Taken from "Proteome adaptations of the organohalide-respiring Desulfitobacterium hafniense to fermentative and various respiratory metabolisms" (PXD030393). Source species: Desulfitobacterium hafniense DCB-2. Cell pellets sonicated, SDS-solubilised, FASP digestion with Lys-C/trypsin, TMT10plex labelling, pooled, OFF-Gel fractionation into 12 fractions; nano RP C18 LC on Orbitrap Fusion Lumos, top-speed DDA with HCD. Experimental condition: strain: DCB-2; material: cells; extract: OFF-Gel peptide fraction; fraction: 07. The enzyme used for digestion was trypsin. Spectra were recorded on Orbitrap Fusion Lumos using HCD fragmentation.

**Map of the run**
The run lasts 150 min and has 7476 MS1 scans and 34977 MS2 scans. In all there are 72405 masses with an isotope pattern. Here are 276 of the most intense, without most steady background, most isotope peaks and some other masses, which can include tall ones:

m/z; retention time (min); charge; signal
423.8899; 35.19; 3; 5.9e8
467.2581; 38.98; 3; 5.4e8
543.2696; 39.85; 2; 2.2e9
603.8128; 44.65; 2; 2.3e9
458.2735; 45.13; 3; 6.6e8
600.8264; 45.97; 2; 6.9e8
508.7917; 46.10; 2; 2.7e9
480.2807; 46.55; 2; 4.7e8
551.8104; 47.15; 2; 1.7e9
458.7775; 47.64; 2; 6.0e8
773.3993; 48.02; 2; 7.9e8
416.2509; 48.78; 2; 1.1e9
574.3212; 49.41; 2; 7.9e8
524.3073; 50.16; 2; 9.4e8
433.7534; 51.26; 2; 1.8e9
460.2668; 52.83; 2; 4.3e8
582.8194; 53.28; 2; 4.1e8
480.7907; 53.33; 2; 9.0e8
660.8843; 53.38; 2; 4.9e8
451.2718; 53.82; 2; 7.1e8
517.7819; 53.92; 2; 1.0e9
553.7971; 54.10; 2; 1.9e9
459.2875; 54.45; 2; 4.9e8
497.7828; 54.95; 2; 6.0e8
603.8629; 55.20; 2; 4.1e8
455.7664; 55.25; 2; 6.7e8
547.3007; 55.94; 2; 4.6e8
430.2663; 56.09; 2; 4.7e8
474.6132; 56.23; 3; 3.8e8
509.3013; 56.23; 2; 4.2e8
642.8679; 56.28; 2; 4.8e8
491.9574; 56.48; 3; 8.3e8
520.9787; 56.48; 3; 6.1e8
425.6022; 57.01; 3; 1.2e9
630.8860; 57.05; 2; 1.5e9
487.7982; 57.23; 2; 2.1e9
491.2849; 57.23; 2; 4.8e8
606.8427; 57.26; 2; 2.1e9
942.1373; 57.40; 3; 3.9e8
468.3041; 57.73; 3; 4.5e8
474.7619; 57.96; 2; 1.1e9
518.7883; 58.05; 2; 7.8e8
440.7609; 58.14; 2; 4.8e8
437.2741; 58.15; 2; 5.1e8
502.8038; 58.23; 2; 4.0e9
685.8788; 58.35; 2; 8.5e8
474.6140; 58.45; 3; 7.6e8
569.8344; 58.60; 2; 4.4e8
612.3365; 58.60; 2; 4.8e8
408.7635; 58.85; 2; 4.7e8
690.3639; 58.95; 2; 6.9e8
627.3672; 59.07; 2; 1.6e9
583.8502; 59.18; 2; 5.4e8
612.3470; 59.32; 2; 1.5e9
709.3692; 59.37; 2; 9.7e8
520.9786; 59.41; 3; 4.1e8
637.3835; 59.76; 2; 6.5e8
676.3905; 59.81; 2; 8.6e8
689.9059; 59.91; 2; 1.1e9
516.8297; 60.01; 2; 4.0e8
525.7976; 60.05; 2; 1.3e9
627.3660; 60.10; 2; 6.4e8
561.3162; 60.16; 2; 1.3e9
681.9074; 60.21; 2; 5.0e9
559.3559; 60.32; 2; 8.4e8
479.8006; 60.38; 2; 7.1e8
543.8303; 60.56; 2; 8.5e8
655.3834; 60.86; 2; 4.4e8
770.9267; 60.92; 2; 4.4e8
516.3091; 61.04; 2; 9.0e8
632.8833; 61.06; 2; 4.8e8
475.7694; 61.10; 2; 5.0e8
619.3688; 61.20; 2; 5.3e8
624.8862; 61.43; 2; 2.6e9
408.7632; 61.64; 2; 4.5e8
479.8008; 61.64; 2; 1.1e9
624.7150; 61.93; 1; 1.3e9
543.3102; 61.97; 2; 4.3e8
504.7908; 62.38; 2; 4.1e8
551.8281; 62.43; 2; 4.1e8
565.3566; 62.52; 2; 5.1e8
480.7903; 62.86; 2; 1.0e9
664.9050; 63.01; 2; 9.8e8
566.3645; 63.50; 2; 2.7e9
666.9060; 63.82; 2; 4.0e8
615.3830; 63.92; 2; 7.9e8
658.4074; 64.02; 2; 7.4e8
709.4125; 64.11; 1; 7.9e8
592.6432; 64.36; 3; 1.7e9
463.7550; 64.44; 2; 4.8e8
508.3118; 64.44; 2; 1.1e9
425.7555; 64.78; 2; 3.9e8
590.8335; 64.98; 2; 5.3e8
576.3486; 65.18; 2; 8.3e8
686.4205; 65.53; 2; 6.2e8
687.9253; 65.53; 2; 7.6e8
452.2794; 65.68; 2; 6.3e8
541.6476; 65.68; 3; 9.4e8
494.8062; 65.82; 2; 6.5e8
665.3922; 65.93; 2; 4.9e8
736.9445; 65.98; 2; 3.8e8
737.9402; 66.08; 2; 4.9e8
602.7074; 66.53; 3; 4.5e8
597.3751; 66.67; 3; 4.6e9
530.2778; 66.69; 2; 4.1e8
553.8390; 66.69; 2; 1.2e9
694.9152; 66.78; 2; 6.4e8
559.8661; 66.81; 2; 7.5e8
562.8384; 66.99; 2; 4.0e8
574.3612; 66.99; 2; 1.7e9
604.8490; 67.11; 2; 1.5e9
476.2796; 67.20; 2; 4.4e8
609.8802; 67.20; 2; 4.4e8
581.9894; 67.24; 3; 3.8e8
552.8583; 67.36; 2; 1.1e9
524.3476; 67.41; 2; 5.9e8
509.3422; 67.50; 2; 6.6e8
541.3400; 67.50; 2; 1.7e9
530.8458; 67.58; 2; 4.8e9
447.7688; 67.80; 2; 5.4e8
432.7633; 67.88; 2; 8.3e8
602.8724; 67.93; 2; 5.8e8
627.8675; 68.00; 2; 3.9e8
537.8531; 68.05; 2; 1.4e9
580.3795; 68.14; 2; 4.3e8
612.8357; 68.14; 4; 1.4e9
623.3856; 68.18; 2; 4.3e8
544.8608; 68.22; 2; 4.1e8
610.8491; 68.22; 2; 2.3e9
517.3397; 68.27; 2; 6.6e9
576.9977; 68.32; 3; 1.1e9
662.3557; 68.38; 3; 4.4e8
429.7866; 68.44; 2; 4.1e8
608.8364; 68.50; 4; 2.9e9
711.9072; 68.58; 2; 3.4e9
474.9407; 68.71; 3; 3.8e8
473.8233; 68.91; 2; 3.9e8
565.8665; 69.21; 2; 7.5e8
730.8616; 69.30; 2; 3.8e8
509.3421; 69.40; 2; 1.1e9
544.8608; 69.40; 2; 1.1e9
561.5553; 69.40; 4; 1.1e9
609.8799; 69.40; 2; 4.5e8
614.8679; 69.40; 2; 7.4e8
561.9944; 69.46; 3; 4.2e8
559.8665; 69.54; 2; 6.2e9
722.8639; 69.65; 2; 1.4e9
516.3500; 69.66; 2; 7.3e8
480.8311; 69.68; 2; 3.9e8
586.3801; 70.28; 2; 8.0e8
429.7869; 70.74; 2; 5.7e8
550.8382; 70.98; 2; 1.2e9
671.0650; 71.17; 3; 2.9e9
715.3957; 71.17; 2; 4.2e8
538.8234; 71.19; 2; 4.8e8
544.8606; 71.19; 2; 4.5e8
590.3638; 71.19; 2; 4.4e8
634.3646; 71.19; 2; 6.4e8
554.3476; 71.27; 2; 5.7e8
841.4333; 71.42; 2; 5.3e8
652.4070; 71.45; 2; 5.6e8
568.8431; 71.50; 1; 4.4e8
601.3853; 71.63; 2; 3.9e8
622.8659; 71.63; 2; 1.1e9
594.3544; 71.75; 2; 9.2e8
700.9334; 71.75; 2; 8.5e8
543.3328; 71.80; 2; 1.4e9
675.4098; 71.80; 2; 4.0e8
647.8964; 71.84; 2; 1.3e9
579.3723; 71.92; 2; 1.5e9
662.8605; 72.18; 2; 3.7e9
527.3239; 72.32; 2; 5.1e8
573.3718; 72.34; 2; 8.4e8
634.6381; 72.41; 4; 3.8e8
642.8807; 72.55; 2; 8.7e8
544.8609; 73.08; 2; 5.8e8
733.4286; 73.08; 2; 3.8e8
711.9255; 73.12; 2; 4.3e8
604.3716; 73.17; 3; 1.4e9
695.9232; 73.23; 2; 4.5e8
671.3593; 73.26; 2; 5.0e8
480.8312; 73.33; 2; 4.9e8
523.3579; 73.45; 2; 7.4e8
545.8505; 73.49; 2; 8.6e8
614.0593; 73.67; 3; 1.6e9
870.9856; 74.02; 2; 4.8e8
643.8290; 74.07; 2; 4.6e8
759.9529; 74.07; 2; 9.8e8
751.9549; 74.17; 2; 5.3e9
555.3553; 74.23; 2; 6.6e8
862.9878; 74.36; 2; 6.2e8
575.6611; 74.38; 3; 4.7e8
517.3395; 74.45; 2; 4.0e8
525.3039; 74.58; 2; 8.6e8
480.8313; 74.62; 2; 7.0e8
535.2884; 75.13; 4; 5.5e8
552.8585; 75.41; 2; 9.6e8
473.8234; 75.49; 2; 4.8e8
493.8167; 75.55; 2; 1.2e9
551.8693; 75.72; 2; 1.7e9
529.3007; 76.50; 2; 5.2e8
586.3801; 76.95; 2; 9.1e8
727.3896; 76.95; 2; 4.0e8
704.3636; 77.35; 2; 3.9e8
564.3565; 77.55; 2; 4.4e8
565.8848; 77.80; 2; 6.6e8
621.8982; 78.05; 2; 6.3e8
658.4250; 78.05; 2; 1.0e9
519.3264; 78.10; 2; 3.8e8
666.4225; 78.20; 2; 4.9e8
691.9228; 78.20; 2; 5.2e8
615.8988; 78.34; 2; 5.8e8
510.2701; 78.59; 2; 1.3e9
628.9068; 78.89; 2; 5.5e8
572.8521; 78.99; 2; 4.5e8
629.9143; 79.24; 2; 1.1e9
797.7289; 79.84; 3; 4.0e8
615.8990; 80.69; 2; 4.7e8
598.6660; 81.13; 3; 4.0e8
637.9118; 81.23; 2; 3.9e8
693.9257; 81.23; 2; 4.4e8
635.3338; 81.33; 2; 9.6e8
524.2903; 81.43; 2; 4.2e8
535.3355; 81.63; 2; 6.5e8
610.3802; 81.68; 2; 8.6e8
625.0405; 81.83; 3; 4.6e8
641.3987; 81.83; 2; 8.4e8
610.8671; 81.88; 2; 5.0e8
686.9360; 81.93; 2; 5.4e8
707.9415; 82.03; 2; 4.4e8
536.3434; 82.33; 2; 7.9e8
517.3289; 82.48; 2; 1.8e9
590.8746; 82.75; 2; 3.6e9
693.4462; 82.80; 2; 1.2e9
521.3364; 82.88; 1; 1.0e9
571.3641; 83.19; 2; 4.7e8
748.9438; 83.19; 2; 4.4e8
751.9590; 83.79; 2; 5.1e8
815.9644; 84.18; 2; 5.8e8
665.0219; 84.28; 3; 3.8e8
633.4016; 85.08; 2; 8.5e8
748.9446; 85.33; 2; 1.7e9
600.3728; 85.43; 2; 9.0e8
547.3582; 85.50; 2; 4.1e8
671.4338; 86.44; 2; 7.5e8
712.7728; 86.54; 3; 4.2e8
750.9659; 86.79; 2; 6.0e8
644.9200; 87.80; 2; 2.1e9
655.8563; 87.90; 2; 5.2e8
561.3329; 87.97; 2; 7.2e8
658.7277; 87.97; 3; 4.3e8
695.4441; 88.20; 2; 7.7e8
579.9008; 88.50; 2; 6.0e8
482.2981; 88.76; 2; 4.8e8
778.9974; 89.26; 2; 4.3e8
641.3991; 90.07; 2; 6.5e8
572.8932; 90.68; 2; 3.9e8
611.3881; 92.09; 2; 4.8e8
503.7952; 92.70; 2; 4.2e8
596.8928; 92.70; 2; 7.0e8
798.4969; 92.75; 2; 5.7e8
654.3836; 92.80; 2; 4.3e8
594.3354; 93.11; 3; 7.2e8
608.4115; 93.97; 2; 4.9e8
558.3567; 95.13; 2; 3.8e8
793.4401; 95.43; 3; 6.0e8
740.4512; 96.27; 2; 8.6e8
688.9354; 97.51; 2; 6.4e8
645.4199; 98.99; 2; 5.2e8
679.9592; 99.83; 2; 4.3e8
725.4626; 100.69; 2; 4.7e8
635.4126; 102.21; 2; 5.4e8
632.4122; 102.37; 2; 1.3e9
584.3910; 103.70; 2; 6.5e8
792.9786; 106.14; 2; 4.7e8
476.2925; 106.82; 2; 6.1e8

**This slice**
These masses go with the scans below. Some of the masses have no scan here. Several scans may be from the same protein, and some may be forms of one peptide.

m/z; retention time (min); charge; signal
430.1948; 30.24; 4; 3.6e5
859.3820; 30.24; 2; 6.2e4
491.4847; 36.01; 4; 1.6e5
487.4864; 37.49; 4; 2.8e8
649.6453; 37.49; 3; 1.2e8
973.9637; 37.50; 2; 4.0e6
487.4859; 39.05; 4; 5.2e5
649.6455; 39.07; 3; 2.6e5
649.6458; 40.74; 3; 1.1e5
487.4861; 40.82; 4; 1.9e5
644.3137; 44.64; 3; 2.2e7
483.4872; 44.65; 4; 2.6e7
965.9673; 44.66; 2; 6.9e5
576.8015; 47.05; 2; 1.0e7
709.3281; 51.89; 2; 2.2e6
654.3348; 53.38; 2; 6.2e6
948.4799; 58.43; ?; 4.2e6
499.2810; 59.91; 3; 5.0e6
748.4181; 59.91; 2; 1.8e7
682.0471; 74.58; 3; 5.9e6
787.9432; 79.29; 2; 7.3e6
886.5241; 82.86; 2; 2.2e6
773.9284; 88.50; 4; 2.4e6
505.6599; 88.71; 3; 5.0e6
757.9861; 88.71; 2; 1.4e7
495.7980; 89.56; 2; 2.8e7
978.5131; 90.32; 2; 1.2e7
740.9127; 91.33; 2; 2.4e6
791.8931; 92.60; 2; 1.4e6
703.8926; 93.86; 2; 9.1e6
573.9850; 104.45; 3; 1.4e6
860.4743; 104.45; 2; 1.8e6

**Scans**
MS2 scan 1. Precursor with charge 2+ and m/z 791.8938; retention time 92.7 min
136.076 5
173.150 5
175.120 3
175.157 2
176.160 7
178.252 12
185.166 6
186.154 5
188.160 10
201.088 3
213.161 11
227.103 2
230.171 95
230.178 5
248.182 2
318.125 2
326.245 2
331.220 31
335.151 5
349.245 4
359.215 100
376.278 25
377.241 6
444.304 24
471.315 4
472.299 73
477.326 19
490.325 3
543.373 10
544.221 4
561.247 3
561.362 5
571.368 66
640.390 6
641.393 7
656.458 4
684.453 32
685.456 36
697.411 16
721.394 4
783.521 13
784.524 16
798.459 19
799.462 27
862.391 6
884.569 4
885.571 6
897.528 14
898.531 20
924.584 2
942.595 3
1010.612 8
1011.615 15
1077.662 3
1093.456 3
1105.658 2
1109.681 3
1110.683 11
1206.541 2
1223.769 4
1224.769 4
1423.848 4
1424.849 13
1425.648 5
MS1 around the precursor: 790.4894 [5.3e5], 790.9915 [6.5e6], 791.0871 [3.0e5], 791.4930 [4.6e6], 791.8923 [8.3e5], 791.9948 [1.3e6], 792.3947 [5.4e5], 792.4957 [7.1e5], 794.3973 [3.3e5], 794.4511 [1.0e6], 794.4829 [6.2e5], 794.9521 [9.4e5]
Hits:
- (tmt)-FLAC(cam)PGFPEC(cam)R	good
Peak assignments: 175.120 is y1+; 230.171 is whole tag; 318.125 is y2-NH3+; 335.151 is y2+; 349.245 is a1+; 377.241 is b1+; 490.325 is b2+; 544.221 is y4-NH3+; 561.247 is y4+; 561.362 is b3+; 721.394 is b4+; 862.391 is y7+; 1093.456 is y9+; 1206.541 is y10+

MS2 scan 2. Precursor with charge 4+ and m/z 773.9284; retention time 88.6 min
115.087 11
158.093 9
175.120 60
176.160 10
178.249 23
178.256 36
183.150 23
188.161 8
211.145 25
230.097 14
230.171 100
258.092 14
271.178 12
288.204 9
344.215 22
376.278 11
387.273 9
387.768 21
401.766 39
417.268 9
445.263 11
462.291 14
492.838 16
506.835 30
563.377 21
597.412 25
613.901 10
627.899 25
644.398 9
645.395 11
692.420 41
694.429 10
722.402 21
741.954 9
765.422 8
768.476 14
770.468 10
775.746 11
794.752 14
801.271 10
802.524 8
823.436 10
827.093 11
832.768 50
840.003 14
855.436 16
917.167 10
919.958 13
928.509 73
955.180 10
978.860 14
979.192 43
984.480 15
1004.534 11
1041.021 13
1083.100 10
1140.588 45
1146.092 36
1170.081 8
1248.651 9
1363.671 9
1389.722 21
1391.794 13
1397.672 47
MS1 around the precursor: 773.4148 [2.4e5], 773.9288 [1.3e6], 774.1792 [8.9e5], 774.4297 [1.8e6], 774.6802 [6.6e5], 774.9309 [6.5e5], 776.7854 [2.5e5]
Hits:
- (tmt)-NTK(tmt)PLLEEVGRPC(cam)PDC(cam)GNPLVIR	firm
Peak assignments: 158.093 is y1-NH3+; 175.120 is y1+; 183.150 is internal-PL-CO; 211.145 is internal-PL; 230.097 is internal-PC(cam)-CO; 230.171 is whole tag; 258.092 is internal-PC(cam); 271.178 is y2-NH3+; 288.204 is y2+; 344.215 is b1+; 387.273 is y3+; 401.766 is b3++; 417.268 is a2+; 445.263 is b2+; 506.835 is b5++; 563.377 is b6++; 597.412 is y5+; 627.899 is b7++; 692.420 is b8++; 694.429 is y6-NH3+; 722.402 is b15+++; 741.954 is b9++; 768.476 is y7+; 770.468 is b10++; 775.746 is b16+++; 794.752 is b17+++; 802.524 is b3+; 832.768 is b18+++; 840.003 is b11-NH3++; 855.436 is y15++; 917.167 is y22+++; 919.958 is y16++; 928.509 is y8+; 984.480 is y17++; 1041.021 is y18++; 1083.100 is b15++; 1140.588 is y10+; 1146.092 is y20++; 1248.651 is b18++; 1397.672 is y12+

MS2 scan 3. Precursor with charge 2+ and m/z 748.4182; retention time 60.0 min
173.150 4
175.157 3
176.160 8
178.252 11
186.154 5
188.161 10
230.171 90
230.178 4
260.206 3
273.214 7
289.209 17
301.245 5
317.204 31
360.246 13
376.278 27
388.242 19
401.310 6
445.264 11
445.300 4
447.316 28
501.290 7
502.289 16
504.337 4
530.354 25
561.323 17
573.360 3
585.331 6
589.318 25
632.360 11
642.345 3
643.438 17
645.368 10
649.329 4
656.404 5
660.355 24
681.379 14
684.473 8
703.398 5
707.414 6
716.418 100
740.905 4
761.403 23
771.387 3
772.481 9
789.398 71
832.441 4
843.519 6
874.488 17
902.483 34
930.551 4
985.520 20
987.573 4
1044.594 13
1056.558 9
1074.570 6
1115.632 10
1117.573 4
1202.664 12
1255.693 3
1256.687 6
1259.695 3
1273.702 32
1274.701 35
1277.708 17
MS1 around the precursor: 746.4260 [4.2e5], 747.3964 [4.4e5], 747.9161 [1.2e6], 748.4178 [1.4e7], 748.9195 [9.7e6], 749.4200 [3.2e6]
Hits:
- (tmt)-SAGGSAQ(deam)LM(ox)AK(tmt)	firm
Peak assignments: 230.171 is whole tag; 289.209 is a1+; 317.204 is b1+; 360.246 is a2+; 376.278 is y1+; 388.242 is b2+; 445.264 is b3+; 447.316 is y2+; 502.289 is b4+; 530.354 is y3-CH4SO+; 561.323 is a5+; 589.318 is b5+; 632.360 is a6+; 642.345 is b6-H2O+; 643.438 is y4-CH4SO+; 660.355 is b6+; 716.418 is parent-CH4SO++; 761.403 is a7+; 771.387 is b7-H2O+; 772.481 is y5-CH4SO+; 789.398 is b7+; 843.519 is y6-CH4SO+; 874.488 is a8+; 902.483 is b8+; 930.551 is y7-CH4SO+; 985.520 is b9-CH4SO+; 987.573 is y8-CH4SO+; 1044.594 is y9-CH4SO+; 1056.558 is b10-CH4SO+; 1115.632 is y10-CH4SO+

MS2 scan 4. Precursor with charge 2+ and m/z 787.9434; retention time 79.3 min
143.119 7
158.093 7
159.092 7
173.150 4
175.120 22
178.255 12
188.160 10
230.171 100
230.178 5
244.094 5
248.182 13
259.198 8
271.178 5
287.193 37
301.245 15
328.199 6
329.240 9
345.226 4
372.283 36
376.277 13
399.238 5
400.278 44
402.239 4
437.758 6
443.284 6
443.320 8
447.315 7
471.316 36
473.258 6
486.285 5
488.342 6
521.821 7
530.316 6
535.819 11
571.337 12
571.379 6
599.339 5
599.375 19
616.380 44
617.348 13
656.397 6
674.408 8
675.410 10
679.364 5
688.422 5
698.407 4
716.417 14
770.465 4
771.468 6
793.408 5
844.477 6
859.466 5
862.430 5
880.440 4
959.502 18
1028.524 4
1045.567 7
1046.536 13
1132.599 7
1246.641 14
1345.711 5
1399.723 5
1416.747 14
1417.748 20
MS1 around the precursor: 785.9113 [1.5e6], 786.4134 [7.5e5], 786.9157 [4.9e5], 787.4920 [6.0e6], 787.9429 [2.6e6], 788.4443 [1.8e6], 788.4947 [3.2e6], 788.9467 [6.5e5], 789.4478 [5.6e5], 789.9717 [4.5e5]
Hits:
- (tmt)-VNSSVQDSLAGIR	firm
Peak assignments: 158.093 is y1-NH3+; 175.120 is y1+; 230.171 is whole tag; 271.178 is y2-NH3+; 301.245 is a1+; 328.199 is y3-NH3+; 329.240 is b1+; 345.226 is y3+; 399.238 is y4-NH3+; 443.284 is b2+; 530.316 is b3+; 599.339 is b4-H2O+; 616.380 is y6+; 617.348 is b4+; 688.422 is a5+; 698.407 is b5-H2O+; 716.417 is b5+; 844.477 is b6+; 859.466 is y8+; 959.502 is b7+; 1028.524 is b8-H2O+; 1045.567 is y10+; 1046.536 is b8+; 1132.599 is y11+; 1246.641 is y12+

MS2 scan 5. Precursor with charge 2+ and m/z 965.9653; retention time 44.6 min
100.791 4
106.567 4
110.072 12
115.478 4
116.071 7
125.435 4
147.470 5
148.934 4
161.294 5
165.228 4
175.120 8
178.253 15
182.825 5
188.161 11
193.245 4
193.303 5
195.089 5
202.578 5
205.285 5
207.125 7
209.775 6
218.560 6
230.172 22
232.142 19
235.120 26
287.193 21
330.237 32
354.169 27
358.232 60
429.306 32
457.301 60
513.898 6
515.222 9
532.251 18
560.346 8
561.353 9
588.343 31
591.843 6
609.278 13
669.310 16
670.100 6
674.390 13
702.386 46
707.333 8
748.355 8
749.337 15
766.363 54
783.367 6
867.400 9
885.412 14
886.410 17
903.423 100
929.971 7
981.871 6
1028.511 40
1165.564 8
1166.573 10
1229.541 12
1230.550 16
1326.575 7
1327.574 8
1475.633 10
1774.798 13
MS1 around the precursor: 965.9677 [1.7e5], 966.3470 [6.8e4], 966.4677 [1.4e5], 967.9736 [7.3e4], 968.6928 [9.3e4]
Hits:
- (tmt)-GAVMNPNDHPHGGGEGR	firm
Peak assignments: 110.072 is immonium H; 175.120 is y1+; 195.089 is internal-HG; 207.125 is internal-HP-CO; 230.172 is whole tag; 232.142 is y2+; 235.120 is internal-HP; 287.193 is b1+; 330.237 is a2+; 358.232 is b2+; 429.306 is a3+; 457.301 is b3+; 515.222 is y6-NH3+; 532.251 is y6+; 560.346 is a4+; 588.343 is b4+; 669.310 is y7+; 674.390 is a5+; 702.386 is b5+; 748.355 is y8-H2O+; 749.337 is y8-NH3+; 766.363 is y8+; 885.412 is y9-H2O+; 903.423 is y9+; 1028.511 is b8+; 1165.564 is b9+; 1166.573 is b9+ isotope; 1229.541 is y12+; 1230.550 is y12+ isotope; 1326.575 is y13-NH3+; 1327.574 is y13-NH3+ isotope

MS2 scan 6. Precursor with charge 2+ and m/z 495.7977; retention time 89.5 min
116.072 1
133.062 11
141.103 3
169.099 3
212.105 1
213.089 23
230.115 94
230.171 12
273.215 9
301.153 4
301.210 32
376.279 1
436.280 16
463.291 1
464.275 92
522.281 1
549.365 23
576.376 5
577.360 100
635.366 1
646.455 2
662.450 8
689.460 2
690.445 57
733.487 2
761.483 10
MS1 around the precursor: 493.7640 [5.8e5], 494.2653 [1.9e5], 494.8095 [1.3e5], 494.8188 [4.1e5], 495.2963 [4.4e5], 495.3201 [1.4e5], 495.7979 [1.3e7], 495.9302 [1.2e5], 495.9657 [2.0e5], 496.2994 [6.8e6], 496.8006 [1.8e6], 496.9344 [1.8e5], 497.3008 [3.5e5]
Hits:
- (tmt)-AYILAPN	firm
Peak assignments: 133.062 is y1+; 141.103 is internal-AP-CO; 169.099 is internal-AP; 212.105 is y2-H2O+; 213.089 is y2-NH3+; 230.115 is y2+; 230.171 is whole tag; 273.215 is a1+; 301.153 is y3+; 301.210 is b1+; 436.280 is a2+; 464.275 is b2+; 549.365 is a3+; 577.360 is b3+; 662.450 is a4+; 690.445 is b4+; 733.487 is a5+; 761.483 is b5+

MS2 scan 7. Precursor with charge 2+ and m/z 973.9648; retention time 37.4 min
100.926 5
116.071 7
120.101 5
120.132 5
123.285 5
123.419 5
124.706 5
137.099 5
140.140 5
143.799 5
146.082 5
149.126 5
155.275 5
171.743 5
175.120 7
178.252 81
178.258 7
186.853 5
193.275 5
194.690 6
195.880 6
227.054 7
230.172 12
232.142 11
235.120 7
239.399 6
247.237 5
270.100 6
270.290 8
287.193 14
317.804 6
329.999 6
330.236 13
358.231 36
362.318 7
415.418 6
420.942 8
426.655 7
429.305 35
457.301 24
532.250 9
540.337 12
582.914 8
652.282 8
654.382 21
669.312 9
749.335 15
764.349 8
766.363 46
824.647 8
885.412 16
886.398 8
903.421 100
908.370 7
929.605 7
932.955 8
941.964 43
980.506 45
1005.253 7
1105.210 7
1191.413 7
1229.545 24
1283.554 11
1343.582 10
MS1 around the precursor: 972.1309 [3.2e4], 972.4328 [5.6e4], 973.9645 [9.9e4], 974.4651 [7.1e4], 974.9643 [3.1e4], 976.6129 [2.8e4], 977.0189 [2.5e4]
Relative to scan 5, the neutral mass is about 16.00 Da heavier. Shared peaks include that scan's b3+, y1+, y2+, y6+, y7+, y8+, y9+ and y12+.
Hits:
- (tmt)-GAVM(ox)NPNDHPHGGGEGR	firm
Peak assignments: 175.120 is y1+; 230.172 is whole tag; 232.142 is y2+; 235.120 is internal-HP; 287.193 is b1+; 330.236 is a2+; 358.231 is b2+; 429.305 is a3+; 457.301 is b3+; 532.250 is y6+; 540.337 is b4-CH4SO+; 652.282 is y7-NH3+; 654.382 is b5-CH4SO+; 669.312 is y7+; 749.335 is y8-NH3+; 766.363 is y8+; 885.412 is y9-H2O+; 886.398 is y9-NH3+; 903.421 is y9+; 941.964 is parent-CH4SO++; 980.506 is b8-CH4SO+; 1229.545 is y12+; 1343.582 is y13+

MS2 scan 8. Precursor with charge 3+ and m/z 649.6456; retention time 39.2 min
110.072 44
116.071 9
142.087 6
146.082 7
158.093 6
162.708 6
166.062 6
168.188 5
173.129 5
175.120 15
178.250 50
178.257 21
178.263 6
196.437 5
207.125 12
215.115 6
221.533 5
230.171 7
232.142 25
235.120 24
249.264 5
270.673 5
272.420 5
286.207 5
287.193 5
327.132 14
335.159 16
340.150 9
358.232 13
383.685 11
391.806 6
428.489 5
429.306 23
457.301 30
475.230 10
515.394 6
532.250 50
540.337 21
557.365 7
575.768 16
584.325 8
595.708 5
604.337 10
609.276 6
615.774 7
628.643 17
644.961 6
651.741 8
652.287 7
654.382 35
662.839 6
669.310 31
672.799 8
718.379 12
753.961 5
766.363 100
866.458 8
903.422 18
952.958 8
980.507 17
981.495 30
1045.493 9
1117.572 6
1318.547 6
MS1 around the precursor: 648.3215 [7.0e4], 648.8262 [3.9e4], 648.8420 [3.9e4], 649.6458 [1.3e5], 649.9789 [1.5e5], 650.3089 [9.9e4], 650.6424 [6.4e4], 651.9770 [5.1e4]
Same neutral mass as scan 7, at another charge, but 2 min later. The peaks in common include scan 7's b2+, b3+, y1+, y2+, y6+, y7+, y8+ and y9+.
Hits:
- (tmt)-GAVM(ox)NPNDHPHGGGEGR	firm
Peak assignments: 110.072 is immonium H; 158.093 is y1-NH3+; 175.120 is y1+; 207.125 is internal-HP-CO; 215.115 is y2-NH3+; 230.171 is whole tag; 232.142 is y2+; 235.120 is internal-HP; 287.193 is b1+; 327.132 is internal-PND; 335.159 is y7++; 358.232 is b2+; 383.685 is y8++; 429.306 is a3+; 457.301 is b3+; 475.230 is y5+; 532.250 is y6+; 540.337 is b4-CH4SO+; 604.337 is b4+; 652.287 is y7-NH3+; 654.382 is b5-CH4SO+; 669.310 is y7+; 718.379 is b5+; 766.363 is y8+; 903.422 is y9+; 980.507 is b8-CH4SO+; 1117.572 is b9-CH4SO+

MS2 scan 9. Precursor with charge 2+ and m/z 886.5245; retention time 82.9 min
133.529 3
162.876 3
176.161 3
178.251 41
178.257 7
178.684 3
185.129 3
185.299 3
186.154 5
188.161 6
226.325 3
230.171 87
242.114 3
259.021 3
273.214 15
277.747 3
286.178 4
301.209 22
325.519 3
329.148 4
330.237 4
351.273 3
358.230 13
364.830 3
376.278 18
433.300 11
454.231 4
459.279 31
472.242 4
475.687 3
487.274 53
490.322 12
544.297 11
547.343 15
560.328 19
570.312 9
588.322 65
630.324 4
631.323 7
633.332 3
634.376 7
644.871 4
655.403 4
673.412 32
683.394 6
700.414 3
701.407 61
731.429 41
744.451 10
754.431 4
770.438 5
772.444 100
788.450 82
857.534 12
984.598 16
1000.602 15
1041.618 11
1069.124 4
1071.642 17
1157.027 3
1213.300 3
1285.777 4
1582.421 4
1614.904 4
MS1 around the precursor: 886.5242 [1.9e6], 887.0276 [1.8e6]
Hits:
- (tmt)-AGETIALVGPSGGGK(tmt)	firm
Peak assignments: 185.129 is internal-IA; 230.171 is whole tag; 242.114 is internal-GPS; 273.214 is a1+; 286.178 is internal-TIA; 301.209 is b1+; 330.237 is a2+; 358.230 is b2+; 376.278 is y1+; 433.300 is y2+; 459.279 is a3+; 487.274 is b3+; 490.322 is y3+; 547.343 is y4+; 560.328 is a4+; 570.312 is b4-H2O+; 588.322 is b4+; 634.376 is y5+; 673.412 is a5+; 683.394 is b5-H2O+; 701.407 is b5+; 731.429 is y6+; 744.451 is a6+; 754.431 is b6-H2O+; 770.438 is y7-H2O+; 772.444 is b6+; 788.450 is y7+; 984.598 is b8+; 1000.602 is y9+; 1041.618 is b9+; 1071.642 is y10+; 1285.777 is y12+

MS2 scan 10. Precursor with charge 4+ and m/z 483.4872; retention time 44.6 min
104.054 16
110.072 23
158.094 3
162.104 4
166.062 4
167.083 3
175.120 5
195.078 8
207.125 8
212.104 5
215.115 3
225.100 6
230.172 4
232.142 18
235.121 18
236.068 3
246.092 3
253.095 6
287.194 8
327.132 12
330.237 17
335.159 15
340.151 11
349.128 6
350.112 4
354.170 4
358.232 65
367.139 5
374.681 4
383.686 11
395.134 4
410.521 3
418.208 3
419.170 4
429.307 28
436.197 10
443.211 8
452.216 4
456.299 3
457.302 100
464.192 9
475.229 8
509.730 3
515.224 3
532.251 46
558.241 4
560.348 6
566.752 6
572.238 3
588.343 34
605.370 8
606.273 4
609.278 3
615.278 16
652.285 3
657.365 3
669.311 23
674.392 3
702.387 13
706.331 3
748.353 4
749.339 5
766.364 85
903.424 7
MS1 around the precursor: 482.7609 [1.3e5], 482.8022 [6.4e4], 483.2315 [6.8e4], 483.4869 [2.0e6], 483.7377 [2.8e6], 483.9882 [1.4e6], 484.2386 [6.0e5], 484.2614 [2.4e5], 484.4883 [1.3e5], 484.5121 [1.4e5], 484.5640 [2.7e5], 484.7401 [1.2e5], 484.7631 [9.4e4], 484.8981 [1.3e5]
Same neutral mass as scan 5, at another charge and at about the same time. Shared peaks include scan 5's b4+, b5+, y1+, y2+, y6+, y7+, y8+ and y9+.
Hits:
- (tmt)-GAVMNPNDHPHGGGEGR	firm
Peak assignments: 104.054 is immonium M; 110.072 is immonium H; 158.094 is y1-NH3+; 175.120 is y1+; 207.125 is internal-HP-CO; 212.104 is internal-NP; 215.115 is y2-NH3+; 225.100 is internal-DH-CO; 230.172 is whole tag; 232.142 is y2+; 235.121 is internal-HP; 246.092 is internal-MN; 253.095 is internal-DH; 287.194 is b1+; 327.132 is internal-PND; 330.237 is a2+; 335.159 is y7++; 340.151 is y10+++; 358.232 is b2+; 367.139 is internal-NDH; 374.681 is y8-H2O++; 383.686 is y8++; 410.521 is y12+++; 418.208 is y4+; 429.307 is a3+; 443.211 is y9-H2O++; 452.216 is y9++; 457.302 is b3+; 464.192 is internal-PNDH; 475.229 is y5+; 509.730 is y10++; 515.224 is y6-NH3+; 532.251 is y6+; 558.241 is y11-NH3++; 560.348 is a4+; 566.752 is y11++; 588.343 is b4+; 606.273 is y12-H2O++; 615.278 is y12++; 652.285 is y7-NH3+; 669.311 is y7+; 674.392 is a5+; 702.387 is b5+; 748.353 is y8-H2O+; 749.339 is y8-NH3+; 766.364 is y8+; 903.424 is y9+

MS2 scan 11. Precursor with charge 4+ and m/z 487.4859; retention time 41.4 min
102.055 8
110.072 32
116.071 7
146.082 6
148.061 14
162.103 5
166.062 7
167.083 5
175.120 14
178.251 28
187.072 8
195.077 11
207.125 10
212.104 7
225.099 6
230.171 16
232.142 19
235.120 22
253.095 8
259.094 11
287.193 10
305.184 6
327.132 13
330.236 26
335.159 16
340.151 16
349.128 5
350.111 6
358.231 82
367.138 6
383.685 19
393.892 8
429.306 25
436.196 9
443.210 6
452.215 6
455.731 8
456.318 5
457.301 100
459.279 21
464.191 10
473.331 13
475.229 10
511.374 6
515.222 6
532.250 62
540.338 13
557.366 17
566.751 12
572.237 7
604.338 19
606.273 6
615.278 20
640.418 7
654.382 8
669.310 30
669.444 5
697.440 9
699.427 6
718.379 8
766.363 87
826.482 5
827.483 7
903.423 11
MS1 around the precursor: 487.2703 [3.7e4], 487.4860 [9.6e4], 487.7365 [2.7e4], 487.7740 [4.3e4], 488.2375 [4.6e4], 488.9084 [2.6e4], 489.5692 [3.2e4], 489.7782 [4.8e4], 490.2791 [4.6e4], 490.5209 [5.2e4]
The same neutral mass as scan 8, in a different charge state, but 2 min later. Shared peaks include scan 8's y2+, y5+, y6+, y7+, y7++, y8+, y8++ and y9+.
Hits:
- (tmt)-GAVM(ox)NPNDHPHGGGEGR	firm
Peak assignments: 102.055 is immonium E; 110.072 is immonium H; 175.120 is y1+; 187.072 is internal-GE; 207.125 is internal-HP-CO; 212.104 is internal-NP; 225.099 is internal-DH-CO; 230.171 is whole tag; 232.142 is y2+; 235.120 is internal-HP; 253.095 is internal-DH; 287.193 is b1+; 327.132 is internal-PND; 330.236 is a2+; 335.159 is y7++; 340.151 is y10+++; 358.231 is b2+; 367.138 is internal-NDH; 383.685 is y8++; 429.306 is a3+; 443.210 is y9-H2O++; 452.215 is y9++; 457.301 is b3+; 464.191 is internal-PNDH; 475.229 is y5+; 515.222 is y6-NH3+; 532.250 is y6+; 540.338 is b4-CH4SO+; 566.751 is y11++; 604.338 is b4+; 606.273 is y12-H2O++; 615.278 is y12++; 654.382 is b5-CH4SO+; 669.310 is y7+; 718.379 is b5+; 766.363 is y8+; 903.423 is y9+

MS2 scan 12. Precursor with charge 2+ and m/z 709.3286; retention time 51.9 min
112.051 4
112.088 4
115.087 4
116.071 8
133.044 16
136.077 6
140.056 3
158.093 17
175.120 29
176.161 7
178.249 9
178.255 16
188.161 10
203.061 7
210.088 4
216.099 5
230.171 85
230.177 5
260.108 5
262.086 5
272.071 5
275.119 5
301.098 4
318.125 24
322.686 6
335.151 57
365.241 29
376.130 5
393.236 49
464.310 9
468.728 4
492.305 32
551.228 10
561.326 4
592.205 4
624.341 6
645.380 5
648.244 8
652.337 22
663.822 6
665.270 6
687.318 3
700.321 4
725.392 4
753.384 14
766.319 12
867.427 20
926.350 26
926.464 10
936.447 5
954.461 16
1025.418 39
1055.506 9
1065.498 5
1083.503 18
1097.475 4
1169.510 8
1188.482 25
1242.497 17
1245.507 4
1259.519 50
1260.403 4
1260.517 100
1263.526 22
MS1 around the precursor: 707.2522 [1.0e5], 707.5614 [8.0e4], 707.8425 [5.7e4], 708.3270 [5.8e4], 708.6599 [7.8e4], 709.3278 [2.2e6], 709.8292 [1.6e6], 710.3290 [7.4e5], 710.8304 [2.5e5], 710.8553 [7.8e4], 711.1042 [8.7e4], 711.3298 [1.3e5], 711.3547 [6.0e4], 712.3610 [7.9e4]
Hits:
- (tmt)-YVC(cam)TNSEC(cam)R	firm
Peak assignments: 112.088 is immonium R-NH3; 133.044 is immonium C(cam); 136.077 is immonium Y; 158.093 is y1-NH3+; 175.120 is y1+; 216.099 is internal-TN; 230.171 is whole tag; 260.108 is internal-VC(cam); 262.086 is internal-C(cam)T; 318.125 is y2-NH3+; 335.151 is y2+; 365.241 is a1+; 376.130 is internal-C(cam)TN; 393.236 is b1+; 464.310 is a2+; 492.305 is b2+; 551.228 is y4+; 624.341 is a3+; 648.244 is y5-NH3+; 652.337 is b3+; 665.270 is y5+; 700.321 is parent-H2O++; 725.392 is a4+; 753.384 is b4+; 766.319 is y6+; 867.427 is b5+; 926.350 is y7+; 926.464 is a6+; 936.447 is b6-H2O+; 954.461 is b6+; 1025.418 is y8+; 1055.506 is a7+; 1065.498 is b7-H2O+; 1083.503 is b7+

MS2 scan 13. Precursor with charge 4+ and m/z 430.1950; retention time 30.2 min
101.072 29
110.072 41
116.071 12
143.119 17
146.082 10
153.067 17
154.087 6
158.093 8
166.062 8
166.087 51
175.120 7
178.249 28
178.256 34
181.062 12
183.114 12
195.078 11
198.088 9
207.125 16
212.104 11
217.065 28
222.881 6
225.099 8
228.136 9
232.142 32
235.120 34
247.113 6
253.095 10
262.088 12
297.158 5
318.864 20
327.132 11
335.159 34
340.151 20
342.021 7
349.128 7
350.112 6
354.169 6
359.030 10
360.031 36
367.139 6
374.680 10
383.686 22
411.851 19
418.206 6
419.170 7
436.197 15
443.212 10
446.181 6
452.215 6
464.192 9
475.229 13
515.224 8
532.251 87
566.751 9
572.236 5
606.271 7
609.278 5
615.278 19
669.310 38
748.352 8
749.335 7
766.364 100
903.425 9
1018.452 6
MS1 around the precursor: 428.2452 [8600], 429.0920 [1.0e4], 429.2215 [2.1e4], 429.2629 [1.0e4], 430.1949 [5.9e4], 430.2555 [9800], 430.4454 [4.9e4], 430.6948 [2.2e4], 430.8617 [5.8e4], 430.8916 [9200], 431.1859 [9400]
Against scan 11, the neutral mass is about 229.16 Da lighter. Shared peaks include that scan's y7++, y8+, y8++, y9+, y9++, y10+++, y11++ and y12++. Moved by the same mass: that scan's b3+ to 228.136.
Hits:
- GAVM(ox)NPNDHPHGGGEGR	firm
Peak assignments: 101.072 is a2+; 110.072 is immonium H; 158.093 is y1-NH3+; 175.120 is y1+; 207.125 is internal-HP-CO; 212.104 is internal-NP; 225.099 is internal-DH-CO; 228.136 is b3+; 232.142 is y2+; 235.120 is internal-HP; 247.113 is internal-VM(ox); 253.095 is internal-DH; 262.088 is internal-M(ox)N; 327.132 is internal-PND; 335.159 is y7++; 340.151 is y10+++; 367.139 is internal-NDH; 374.680 is y8-H2O++; 383.686 is y8++; 418.206 is y4+; 443.212 is y9-H2O++; 452.215 is y9++; 464.192 is internal-PNDH; 475.229 is y5+; 515.224 is b16+++; 532.251 is y6+; 566.751 is y11++; 606.271 is y12-H2O++; 615.278 is y12++; 669.310 is y7+; 748.352 is y8-H2O+; 749.335 is y8-NH3+; 766.364 is y8+; 903.425 is y9+; 1018.452 is y10+

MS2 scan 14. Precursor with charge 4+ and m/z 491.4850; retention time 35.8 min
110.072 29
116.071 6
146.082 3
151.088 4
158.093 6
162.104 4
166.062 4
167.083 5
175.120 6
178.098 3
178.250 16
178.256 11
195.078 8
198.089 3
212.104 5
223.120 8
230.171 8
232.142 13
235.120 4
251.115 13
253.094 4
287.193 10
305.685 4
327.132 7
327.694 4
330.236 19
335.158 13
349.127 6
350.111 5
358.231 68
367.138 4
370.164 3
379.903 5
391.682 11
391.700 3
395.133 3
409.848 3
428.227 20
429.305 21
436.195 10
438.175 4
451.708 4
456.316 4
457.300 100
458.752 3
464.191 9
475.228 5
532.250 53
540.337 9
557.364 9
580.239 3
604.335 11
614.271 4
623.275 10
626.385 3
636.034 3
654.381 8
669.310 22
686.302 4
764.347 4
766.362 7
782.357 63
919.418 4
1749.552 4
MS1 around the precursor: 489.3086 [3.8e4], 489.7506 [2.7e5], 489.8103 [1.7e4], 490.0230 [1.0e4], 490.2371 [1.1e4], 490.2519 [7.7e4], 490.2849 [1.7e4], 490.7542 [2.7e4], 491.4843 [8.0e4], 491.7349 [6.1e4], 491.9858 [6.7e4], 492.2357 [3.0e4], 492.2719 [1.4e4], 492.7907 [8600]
Against scan 7, this peptide measures about 16.00 Da heavier. Shared peaks include scan 7's b1+, b2+, b3+, y1+, y2+, y6+ and y7+. Moved by the same mass: that scan's y8+ to 782.357, y9+ to 919.418.
Hits:
- (tmt)-GAVM(ox)NPNDHP(ox)HGGGEGR	good
Peak assignments: 110.072 is immonium H; 158.093 is y1-NH3+; 175.120 is y1+; 212.104 is internal-NP; 223.120 is internal-HP(ox)-CO; 230.171 is whole tag; 232.142 is y2+; 251.115 is internal-HP(ox); 253.094 is internal-DH; 287.193 is b1+; 327.132 is internal-PND; 330.236 is a2+; 335.158 is y7++; 358.231 is b2+; 367.138 is internal-NDH; 391.682 is y8++; 429.305 is a3+; 457.300 is b3+; 464.191 is internal-PNDH; 475.228 is y5+; 532.250 is y6+; 540.337 is b4-CH4SO+; 604.335 is b4+; 614.271 is y12-H2O++; 623.275 is y12++; 654.381 is b5-CH4SO+; 669.310 is y7+; 764.347 is y8-H2O+; 782.357 is y8+; 919.418 is y9+

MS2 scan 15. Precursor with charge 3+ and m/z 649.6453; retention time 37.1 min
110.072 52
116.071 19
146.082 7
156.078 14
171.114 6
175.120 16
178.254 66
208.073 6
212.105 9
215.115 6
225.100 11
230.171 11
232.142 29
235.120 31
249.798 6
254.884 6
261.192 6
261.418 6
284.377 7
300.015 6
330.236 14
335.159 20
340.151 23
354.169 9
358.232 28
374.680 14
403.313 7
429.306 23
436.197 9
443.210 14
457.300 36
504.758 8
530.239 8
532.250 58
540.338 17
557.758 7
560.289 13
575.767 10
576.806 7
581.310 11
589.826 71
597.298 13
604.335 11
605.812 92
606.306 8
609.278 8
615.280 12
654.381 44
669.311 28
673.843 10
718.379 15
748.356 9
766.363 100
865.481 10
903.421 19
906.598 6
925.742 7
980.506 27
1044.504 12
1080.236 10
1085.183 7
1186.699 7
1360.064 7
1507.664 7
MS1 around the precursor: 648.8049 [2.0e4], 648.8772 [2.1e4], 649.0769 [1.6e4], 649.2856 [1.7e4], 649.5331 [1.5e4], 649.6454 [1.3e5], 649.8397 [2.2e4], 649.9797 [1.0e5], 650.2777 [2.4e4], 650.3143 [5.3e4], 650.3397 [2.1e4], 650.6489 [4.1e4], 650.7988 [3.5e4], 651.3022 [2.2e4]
The same neutral mass as scan 11, in a different charge state, but 4 min earlier. Shared peaks include scan 11's y1+, y2+, y6+, y7+, y7++, y8+, y9+ and y12++.
Hits:
- (tmt)-GAVM(ox)NPNDHPHGGGEGR	firm
Peak assignments: 110.072 is immonium H; 171.114 is internal-AV; 175.120 is y1+; 212.105 is internal-NP; 215.115 is y2-NH3+; 230.171 is whole tag; 232.142 is y2+; 235.120 is internal-HP; 330.236 is a2+; 335.159 is y7++; 358.232 is b2+; 374.680 is y8-H2O++; 429.306 is a3+; 443.210 is y9-H2O++; 457.300 is b3+; 532.250 is y6+; 540.338 is b4-CH4SO+; 604.335 is b4+; 615.280 is y12++; 654.381 is b5-CH4SO+; 669.311 is y7+; 718.379 is b5+; 748.356 is y8-H2O+; 766.363 is y8+; 865.481 is b7-CH4SO+; 903.421 is y9+; 980.506 is b8-CH4SO+; 1044.504 is b8+

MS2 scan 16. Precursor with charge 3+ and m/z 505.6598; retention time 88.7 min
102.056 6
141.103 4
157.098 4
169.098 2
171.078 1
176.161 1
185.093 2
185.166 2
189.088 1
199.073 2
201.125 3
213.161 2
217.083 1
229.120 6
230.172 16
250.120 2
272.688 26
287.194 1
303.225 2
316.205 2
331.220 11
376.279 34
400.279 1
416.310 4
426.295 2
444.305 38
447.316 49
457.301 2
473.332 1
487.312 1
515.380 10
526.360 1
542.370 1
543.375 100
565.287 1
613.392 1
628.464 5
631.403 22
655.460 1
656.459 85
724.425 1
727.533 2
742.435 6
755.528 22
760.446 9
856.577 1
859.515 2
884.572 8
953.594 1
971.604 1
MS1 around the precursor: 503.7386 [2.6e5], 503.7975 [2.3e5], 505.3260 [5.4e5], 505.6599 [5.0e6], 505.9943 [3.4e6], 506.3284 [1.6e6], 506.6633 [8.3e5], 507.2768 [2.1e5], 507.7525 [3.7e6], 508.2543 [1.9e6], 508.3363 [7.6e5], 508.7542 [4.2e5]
Hits:
- (tmt)-TLVIVESPAK(tmt)	firm
Peak assignments: 102.056 is immonium E; 141.103 is internal-PA-CO; 157.098 is internal-SP-CO; 169.098 is internal-PA; 185.093 is internal-SP; 185.166 is internal-LV-CO; 189.088 is internal-ES-CO; 199.073 is internal-ES-H2O; 201.125 is internal-VE-CO; 213.161 is internal-LV; 217.083 is internal-ES; 229.120 is internal-VE; 230.172 is whole tag; 272.688 is y3++; 303.225 is a1+; 316.205 is y4++; 331.220 is b1+; 376.279 is y1+; 416.310 is a2+; 426.295 is b2-H2O+; 444.305 is b2+; 447.316 is y2+; 515.380 is a3+; 526.360 is y3-H2O+; 543.375 is b3+; 613.392 is y4-H2O+; 628.464 is a4+; 631.403 is y4+; 656.459 is b4+; 727.533 is a5+; 742.435 is y5-H2O+; 755.528 is b5+; 760.446 is y5+; 856.577 is a6+; 859.515 is y6+; 884.572 is b6+; 953.594 is b7-H2O+; 971.604 is b7+

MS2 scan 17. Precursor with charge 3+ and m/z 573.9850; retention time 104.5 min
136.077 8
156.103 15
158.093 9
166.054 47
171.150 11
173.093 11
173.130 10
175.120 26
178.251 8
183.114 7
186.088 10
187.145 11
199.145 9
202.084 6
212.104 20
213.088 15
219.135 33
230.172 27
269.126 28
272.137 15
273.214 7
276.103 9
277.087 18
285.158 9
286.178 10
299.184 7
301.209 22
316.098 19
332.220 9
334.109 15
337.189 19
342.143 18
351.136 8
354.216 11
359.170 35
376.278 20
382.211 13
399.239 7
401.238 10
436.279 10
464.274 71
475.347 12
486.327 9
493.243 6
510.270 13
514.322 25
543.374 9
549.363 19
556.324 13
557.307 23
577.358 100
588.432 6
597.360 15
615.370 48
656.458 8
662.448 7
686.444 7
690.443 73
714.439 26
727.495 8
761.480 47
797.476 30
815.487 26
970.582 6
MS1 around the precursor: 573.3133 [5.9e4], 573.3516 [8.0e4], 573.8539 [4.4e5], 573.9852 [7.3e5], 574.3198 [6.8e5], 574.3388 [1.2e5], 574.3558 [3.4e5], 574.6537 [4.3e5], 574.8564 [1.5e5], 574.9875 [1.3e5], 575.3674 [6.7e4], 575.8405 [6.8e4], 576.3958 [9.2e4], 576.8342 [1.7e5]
Against scan 6, this peptide measures about 729.35 Da heavier. Recurring here: that scan's b1+, b2+, b3+, b4+ and b5+.
Hits:
- (tmt)-AYILAPNGLQVGQM(ox)	firm
Peak assignments: 136.077 is immonium Y; 166.054 is y1+; 230.172 is whole tag; 269.126 is internal-PNG; 273.214 is a1+; 276.103 is y2-H2O+; 277.087 is y2-NH3+; 285.158 is internal-NGL; 301.209 is b1+; 334.109 is y3-NH3+; 351.136 is y3+; 382.211 is internal-PNGL; 436.279 is a2+; 464.274 is b2+; 510.270 is internal-PNGLQ; 549.363 is a3+; 577.358 is b3+; 662.448 is a4+; 690.443 is b4+; 761.480 is b5+

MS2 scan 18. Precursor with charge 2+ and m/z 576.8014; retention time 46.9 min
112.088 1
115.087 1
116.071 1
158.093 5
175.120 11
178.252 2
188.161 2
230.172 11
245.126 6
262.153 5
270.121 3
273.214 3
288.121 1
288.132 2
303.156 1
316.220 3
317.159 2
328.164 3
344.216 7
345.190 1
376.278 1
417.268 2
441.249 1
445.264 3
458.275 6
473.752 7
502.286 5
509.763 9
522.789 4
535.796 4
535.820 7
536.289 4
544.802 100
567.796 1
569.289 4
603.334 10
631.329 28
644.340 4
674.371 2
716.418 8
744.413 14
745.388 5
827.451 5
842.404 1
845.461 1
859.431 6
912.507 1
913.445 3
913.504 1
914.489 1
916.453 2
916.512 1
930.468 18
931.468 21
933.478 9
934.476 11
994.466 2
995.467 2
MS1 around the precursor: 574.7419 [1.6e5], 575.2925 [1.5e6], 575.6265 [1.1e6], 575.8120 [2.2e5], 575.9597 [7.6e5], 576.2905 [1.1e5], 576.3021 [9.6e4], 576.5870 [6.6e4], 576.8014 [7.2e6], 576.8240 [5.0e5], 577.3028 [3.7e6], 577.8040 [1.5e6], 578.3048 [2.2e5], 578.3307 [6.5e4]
Hits:
- (tmt)-NTGELM(ox)SR	firm
Peak assignments: 112.088 is immonium R-NH3; 158.093 is y1-NH3+; 175.120 is y1+; 230.172 is whole tag; 245.126 is y2-NH3+; 262.153 is y2+; 288.121 is internal-TGE; 316.220 is a1+; 317.159 is y5-H2O++; 344.216 is b1+; 345.190 is y3-CH4SO+; 417.268 is a2+; 445.264 is b2+; 458.275 is y4-CH4SO+; 502.286 is b3+; 544.802 is parent-CH4SO++; 567.796 is parent-H2O++; 603.334 is a4+; 631.329 is b4+; 644.340 is y6-CH4SO+; 716.418 is a5+; 744.413 is b5+; 745.388 is y7-CH4SO+; 827.451 is b6-CH4SO+; 914.489 is b7-CH4SO+

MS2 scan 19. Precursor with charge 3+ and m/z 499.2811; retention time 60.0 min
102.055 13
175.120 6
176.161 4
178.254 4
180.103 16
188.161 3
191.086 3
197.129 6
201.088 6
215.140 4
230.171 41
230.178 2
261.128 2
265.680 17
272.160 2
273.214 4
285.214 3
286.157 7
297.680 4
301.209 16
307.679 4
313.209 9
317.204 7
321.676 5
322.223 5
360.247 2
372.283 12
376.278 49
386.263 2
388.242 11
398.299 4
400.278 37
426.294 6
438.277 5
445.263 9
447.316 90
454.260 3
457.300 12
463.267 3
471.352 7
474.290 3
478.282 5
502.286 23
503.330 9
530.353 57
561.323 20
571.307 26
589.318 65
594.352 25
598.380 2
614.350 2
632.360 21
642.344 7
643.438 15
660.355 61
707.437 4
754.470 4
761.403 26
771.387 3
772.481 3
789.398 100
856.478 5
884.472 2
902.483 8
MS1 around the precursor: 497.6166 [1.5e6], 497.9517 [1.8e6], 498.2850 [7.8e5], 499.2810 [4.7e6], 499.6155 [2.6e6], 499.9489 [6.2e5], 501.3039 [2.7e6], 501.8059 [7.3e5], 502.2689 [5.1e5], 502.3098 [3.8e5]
Same neutral mass as scan 3, at another charge and at about the same time. The peaks in common include that scan's b3+, b4+, b5+, b6+, b7+, b8+, y1+ and y2+.
Hits:
- (tmt)-SAGGSAQ(deam)LM(ox)AK(tmt)	firm
Peak assignments: 201.088 is internal-AQ(deam); 230.171 is whole tag; 261.128 is internal-LM(ox); 265.680 is y3-CH4SO++; 297.680 is y3++; 317.204 is b1+; 360.247 is a2+; 376.278 is y1+; 388.242 is b2+; 445.263 is b3+; 447.316 is y2+; 454.260 is y6++; 474.290 is a4+; 502.286 is b4+; 530.353 is y3-CH4SO+; 561.323 is a5+; 571.307 is b5-H2O+; 589.318 is b5+; 594.352 is y3+; 632.360 is a6+; 642.344 is b6-H2O+; 643.438 is y4-CH4SO+; 660.355 is b6+; 707.437 is y4+; 761.403 is a7+; 771.387 is b7-H2O+; 772.481 is y5-CH4SO+; 789.398 is b7+; 884.472 is b8-H2O+; 902.483 is b8+

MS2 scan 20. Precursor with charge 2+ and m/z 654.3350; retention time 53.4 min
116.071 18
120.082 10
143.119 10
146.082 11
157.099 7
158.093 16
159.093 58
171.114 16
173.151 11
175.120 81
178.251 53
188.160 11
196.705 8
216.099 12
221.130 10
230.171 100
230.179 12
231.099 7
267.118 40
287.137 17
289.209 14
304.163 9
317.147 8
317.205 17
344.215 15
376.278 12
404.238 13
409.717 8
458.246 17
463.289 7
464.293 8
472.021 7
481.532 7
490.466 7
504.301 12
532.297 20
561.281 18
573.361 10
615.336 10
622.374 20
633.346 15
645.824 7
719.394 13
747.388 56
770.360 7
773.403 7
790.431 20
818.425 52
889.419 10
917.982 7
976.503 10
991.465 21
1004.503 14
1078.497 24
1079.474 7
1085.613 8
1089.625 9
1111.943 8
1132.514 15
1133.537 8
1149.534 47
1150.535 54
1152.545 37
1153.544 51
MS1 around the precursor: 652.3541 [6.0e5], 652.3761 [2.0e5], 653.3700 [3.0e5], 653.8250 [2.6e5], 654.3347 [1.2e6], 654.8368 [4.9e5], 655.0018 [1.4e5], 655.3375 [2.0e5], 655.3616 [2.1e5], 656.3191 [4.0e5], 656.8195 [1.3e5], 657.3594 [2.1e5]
Hits:
- (tmt)-SSQTNAWER	firm
Peak assignments: 158.093 is y1-NH3+; 159.093 is immonium W; 175.120 is y1+; 230.171 is whole tag; 287.137 is y2-NH3+; 289.209 is a1+; 304.163 is y2+; 317.147 is internal-SQT; 317.205 is b1+; 404.238 is b2+; 504.301 is a3+; 532.297 is b3+; 561.281 is y4+; 615.336 is b4-H2O+; 633.346 is b4+; 645.824 is parent-NH3++; 719.394 is a5+; 747.388 is b5+; 790.431 is a6+; 818.425 is b6+; 991.465 is y8+; 1004.503 is b7+

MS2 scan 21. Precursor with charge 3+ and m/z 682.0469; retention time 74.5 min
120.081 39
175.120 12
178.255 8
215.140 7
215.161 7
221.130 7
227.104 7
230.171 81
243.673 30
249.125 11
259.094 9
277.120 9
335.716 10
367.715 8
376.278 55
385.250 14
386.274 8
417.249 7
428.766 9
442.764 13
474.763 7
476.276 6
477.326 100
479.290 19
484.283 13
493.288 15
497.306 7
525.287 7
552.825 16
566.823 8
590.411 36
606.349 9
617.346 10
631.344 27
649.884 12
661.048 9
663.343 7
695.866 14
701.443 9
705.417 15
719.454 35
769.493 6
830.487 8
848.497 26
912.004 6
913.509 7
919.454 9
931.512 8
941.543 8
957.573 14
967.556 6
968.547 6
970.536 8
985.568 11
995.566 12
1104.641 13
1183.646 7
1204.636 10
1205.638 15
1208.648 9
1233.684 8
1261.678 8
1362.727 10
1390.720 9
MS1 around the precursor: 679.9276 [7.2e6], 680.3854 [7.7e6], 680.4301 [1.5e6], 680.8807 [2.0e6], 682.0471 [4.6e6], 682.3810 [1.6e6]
Hits:
- (tmt)-RQM(ox)TVSTFEEITK(tmt)	firm
Peak assignments: 120.081 is immonium F; 230.171 is whole tag; 376.278 is y1+; 386.274 is b1+; 474.763 is b6++; 477.326 is y2+; 497.306 is b2-NH3+; 525.287 is b7++; 590.411 is y3+; 663.343 is b9++; 701.443 is y4-H2O+; 719.454 is y4+; 830.487 is y5-H2O+; 848.497 is y5+; 985.568 is b7-CH4SO+; 995.566 is y6+; 1183.646 is y8+; 1261.678 is b9-CH4SO+; 1390.720 is b10-CH4SO+

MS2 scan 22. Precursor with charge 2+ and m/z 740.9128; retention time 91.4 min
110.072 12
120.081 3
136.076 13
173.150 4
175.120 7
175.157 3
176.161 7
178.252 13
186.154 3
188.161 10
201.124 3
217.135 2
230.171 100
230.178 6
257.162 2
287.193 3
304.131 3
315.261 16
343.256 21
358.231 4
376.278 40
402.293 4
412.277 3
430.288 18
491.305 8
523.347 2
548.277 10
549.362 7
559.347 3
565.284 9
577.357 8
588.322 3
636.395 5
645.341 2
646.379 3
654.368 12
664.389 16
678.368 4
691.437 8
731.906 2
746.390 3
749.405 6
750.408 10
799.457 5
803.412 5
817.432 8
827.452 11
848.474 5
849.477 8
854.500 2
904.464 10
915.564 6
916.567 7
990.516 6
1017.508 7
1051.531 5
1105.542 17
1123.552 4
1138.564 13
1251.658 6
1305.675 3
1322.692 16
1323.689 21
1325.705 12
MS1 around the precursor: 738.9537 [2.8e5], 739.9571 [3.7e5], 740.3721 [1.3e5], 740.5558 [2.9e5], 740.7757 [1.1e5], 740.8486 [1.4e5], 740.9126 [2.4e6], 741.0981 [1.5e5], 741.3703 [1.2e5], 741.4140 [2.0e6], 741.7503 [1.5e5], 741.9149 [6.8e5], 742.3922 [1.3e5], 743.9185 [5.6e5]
Hits:
- (tmt)-LSFSYYDK(tmt)	firm
Peak assignments: 120.081 is immonium F; 136.076 is immonium Y; 230.171 is whole tag; 315.261 is a1+; 343.256 is b1+; 376.278 is y1+; 402.293 is a2+; 412.277 is b2-H2O+; 430.288 is b2+; 491.305 is y2+; 549.362 is a3+; 559.347 is b3-H2O+; 577.357 is b3+; 636.395 is a4+; 646.379 is b4-H2O+; 654.368 is y3+; 664.389 is b4+; 731.906 is parent-H2O++; 799.457 is a5+; 817.432 is y4+; 827.452 is b5+; 904.464 is y5+; 990.516 is b6+; 1051.531 is y6+; 1105.542 is b7+; 1138.564 is y7+

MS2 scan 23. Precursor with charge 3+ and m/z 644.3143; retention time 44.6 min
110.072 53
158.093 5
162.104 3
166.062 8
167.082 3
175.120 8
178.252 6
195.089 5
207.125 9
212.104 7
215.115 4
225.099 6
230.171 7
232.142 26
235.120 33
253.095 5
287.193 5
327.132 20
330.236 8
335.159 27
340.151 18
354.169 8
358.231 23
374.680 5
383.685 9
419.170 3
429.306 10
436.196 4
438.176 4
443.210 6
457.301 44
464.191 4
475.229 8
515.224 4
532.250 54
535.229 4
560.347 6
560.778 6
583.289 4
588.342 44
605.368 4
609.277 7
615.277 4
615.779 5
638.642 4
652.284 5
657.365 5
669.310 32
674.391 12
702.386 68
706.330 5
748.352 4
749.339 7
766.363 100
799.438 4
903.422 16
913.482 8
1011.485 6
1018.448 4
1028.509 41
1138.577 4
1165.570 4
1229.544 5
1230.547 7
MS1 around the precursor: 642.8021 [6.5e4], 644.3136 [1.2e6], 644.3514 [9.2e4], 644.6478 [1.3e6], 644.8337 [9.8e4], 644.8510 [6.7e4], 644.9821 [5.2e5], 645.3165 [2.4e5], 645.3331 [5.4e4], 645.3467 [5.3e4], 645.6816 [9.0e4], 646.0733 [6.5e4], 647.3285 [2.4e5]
Same neutral mass as scan 10, at another charge and at about the same time. Recurring here: scan 10's y5+, y6+, y7+, y7++, y8+, y8++, y9+ and y12++.
Hits:
- (tmt)-GAVMNPNDHPHGGGEGR	firm
Peak assignments: 110.072 is immonium H; 158.093 is y1-NH3+; 175.120 is y1+; 195.089 is internal-HG; 207.125 is internal-HP-CO; 212.104 is internal-NP; 215.115 is y2-NH3+; 225.099 is internal-DH-CO; 230.171 is whole tag; 232.142 is y2+; 235.120 is internal-HP; 253.095 is internal-DH; 287.193 is b1+; 327.132 is internal-PND; 330.236 is a2+; 335.159 is y7++; 358.231 is b2+; 374.680 is y8-H2O++; 383.685 is y8++; 429.306 is a3+; 443.210 is y9-H2O++; 457.301 is b3+; 464.191 is internal-PNDH; 475.229 is y5+; 515.224 is y6-NH3+; 532.250 is y6+; 535.229 is internal-PHGGGE; 560.347 is a4+; 583.289 is b9++; 588.342 is b4+; 615.277 is y12++; 615.779 is y12++ isotope; 638.642 is parent-NH3+++; 652.284 is y7-NH3+; 669.310 is y7+; 674.391 is a5+; 702.386 is b5+; 748.352 is y8-H2O+; 749.339 is y8-NH3+; 766.363 is y8+; 799.438 is b6+; 903.422 is y9+; 913.482 is b7+; 1011.485 is b8-NH3+; 1018.448 is y10+; 1028.509 is b8+; 1165.570 is b9+; 1229.544 is y12+; 1230.547 is y12+ isotope

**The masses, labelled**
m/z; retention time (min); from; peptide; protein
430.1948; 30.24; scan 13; GAVM(ox)NPNDHPHGGGEGR; rplB
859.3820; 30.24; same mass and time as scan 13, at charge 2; GAVM(ox)NPNDHPHGGGEGR; rplB
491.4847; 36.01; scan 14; (tmt)-GAVM(ox)NPNDHP(ox)HGGGEGR; rplB
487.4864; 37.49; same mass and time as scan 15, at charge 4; (tmt)-GAVM(ox)NPNDHPHGGGEGR; rplB
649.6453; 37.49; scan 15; (tmt)-GAVM(ox)NPNDHPHGGGEGR; rplB
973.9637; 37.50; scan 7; (tmt)-GAVM(ox)NPNDHPHGGGEGR; rplB
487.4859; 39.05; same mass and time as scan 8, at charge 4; (tmt)-GAVM(ox)NPNDHPHGGGEGR; rplB
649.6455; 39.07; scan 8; (tmt)-GAVM(ox)NPNDHPHGGGEGR; rplB
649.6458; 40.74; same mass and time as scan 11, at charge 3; (tmt)-GAVM(ox)NPNDHPHGGGEGR; rplB
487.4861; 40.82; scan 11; (tmt)-GAVM(ox)NPNDHPHGGGEGR; rplB
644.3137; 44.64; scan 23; (tmt)-GAVMNPNDHPHGGGEGR; rplB
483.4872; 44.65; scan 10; (tmt)-GAVMNPNDHPHGGGEGR; rplB
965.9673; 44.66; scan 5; (tmt)-GAVMNPNDHPHGGGEGR; rplB
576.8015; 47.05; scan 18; (tmt)-NTGELM(ox)SR; ABC transporter related (B8FUE1)
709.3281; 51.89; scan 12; (tmt)-YVC(cam)TNSEC(cam)R; topA
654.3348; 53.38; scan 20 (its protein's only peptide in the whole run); (tmt)-SSQTNAWER; Uncharacterized protein (B8FU65) (rests on one peptide)
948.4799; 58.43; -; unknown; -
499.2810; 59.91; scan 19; (tmt)-SAGGSAQ(deam)LM(ox)AK(tmt); rplB
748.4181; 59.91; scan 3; (tmt)-SAGGSAQ(deam)LM(ox)AK(tmt); rplB
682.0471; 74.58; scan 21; (tmt)-RQM(ox)TVSTFEEITK(tmt); rplB
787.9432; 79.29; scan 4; (tmt)-VNSSVQDSLAGIR; ABC transporter related (B8FUE1)
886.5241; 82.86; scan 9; (tmt)-AGETIALVGPSGGGK(tmt); ABC transporter related (B8FUE1)
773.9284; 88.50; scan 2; (tmt)-NTK(tmt)PLLEEVGRPC(cam)PDC(cam)GNPLVIR; topA
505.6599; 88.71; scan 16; (tmt)-TLVIVESPAK(tmt); topA
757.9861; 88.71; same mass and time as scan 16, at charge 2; (tmt)-TLVIVESPAK(tmt); topA
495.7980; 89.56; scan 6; (tmt)-AYILAPN; rplB
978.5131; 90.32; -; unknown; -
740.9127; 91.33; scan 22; (tmt)-LSFSYYDK(tmt); ABC transporter related (B8FUE1)
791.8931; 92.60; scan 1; (tmt)-FLAC(cam)PGFPEC(cam)R; topA
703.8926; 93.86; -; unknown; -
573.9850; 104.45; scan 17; (tmt)-AYILAPNGLQVGQM(ox); rplB
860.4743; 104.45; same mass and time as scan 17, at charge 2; (tmt)-AYILAPNGLQVGQM(ox); rplB

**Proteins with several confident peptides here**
- Scans 1, 2, 12 and 16: 4 peptides of DNA topoisomerase 1 (topA, B8FRH3). These scans cover residues 4-13, 597-630 and 678-686 of its 696 residues.
- Scans 3, 5, 6, 7, 8, 10, 11, 13, 14, 15, 17, 19, 21 and 23: 5 peptides of Large ribosomal subunit protein uL2 (rplB, B8G1W9). These scans cover residues 14-26, 102-115, 157-167 and 222-238 of its 276 residues.
- Scans 4, 9, 18 and 22: 4 peptides of ABC transporter related (Dhaf_2528, B8FUE1). These scans cover residues 105-112, 114-121, 197-209 and 364-378 of its 580 residues.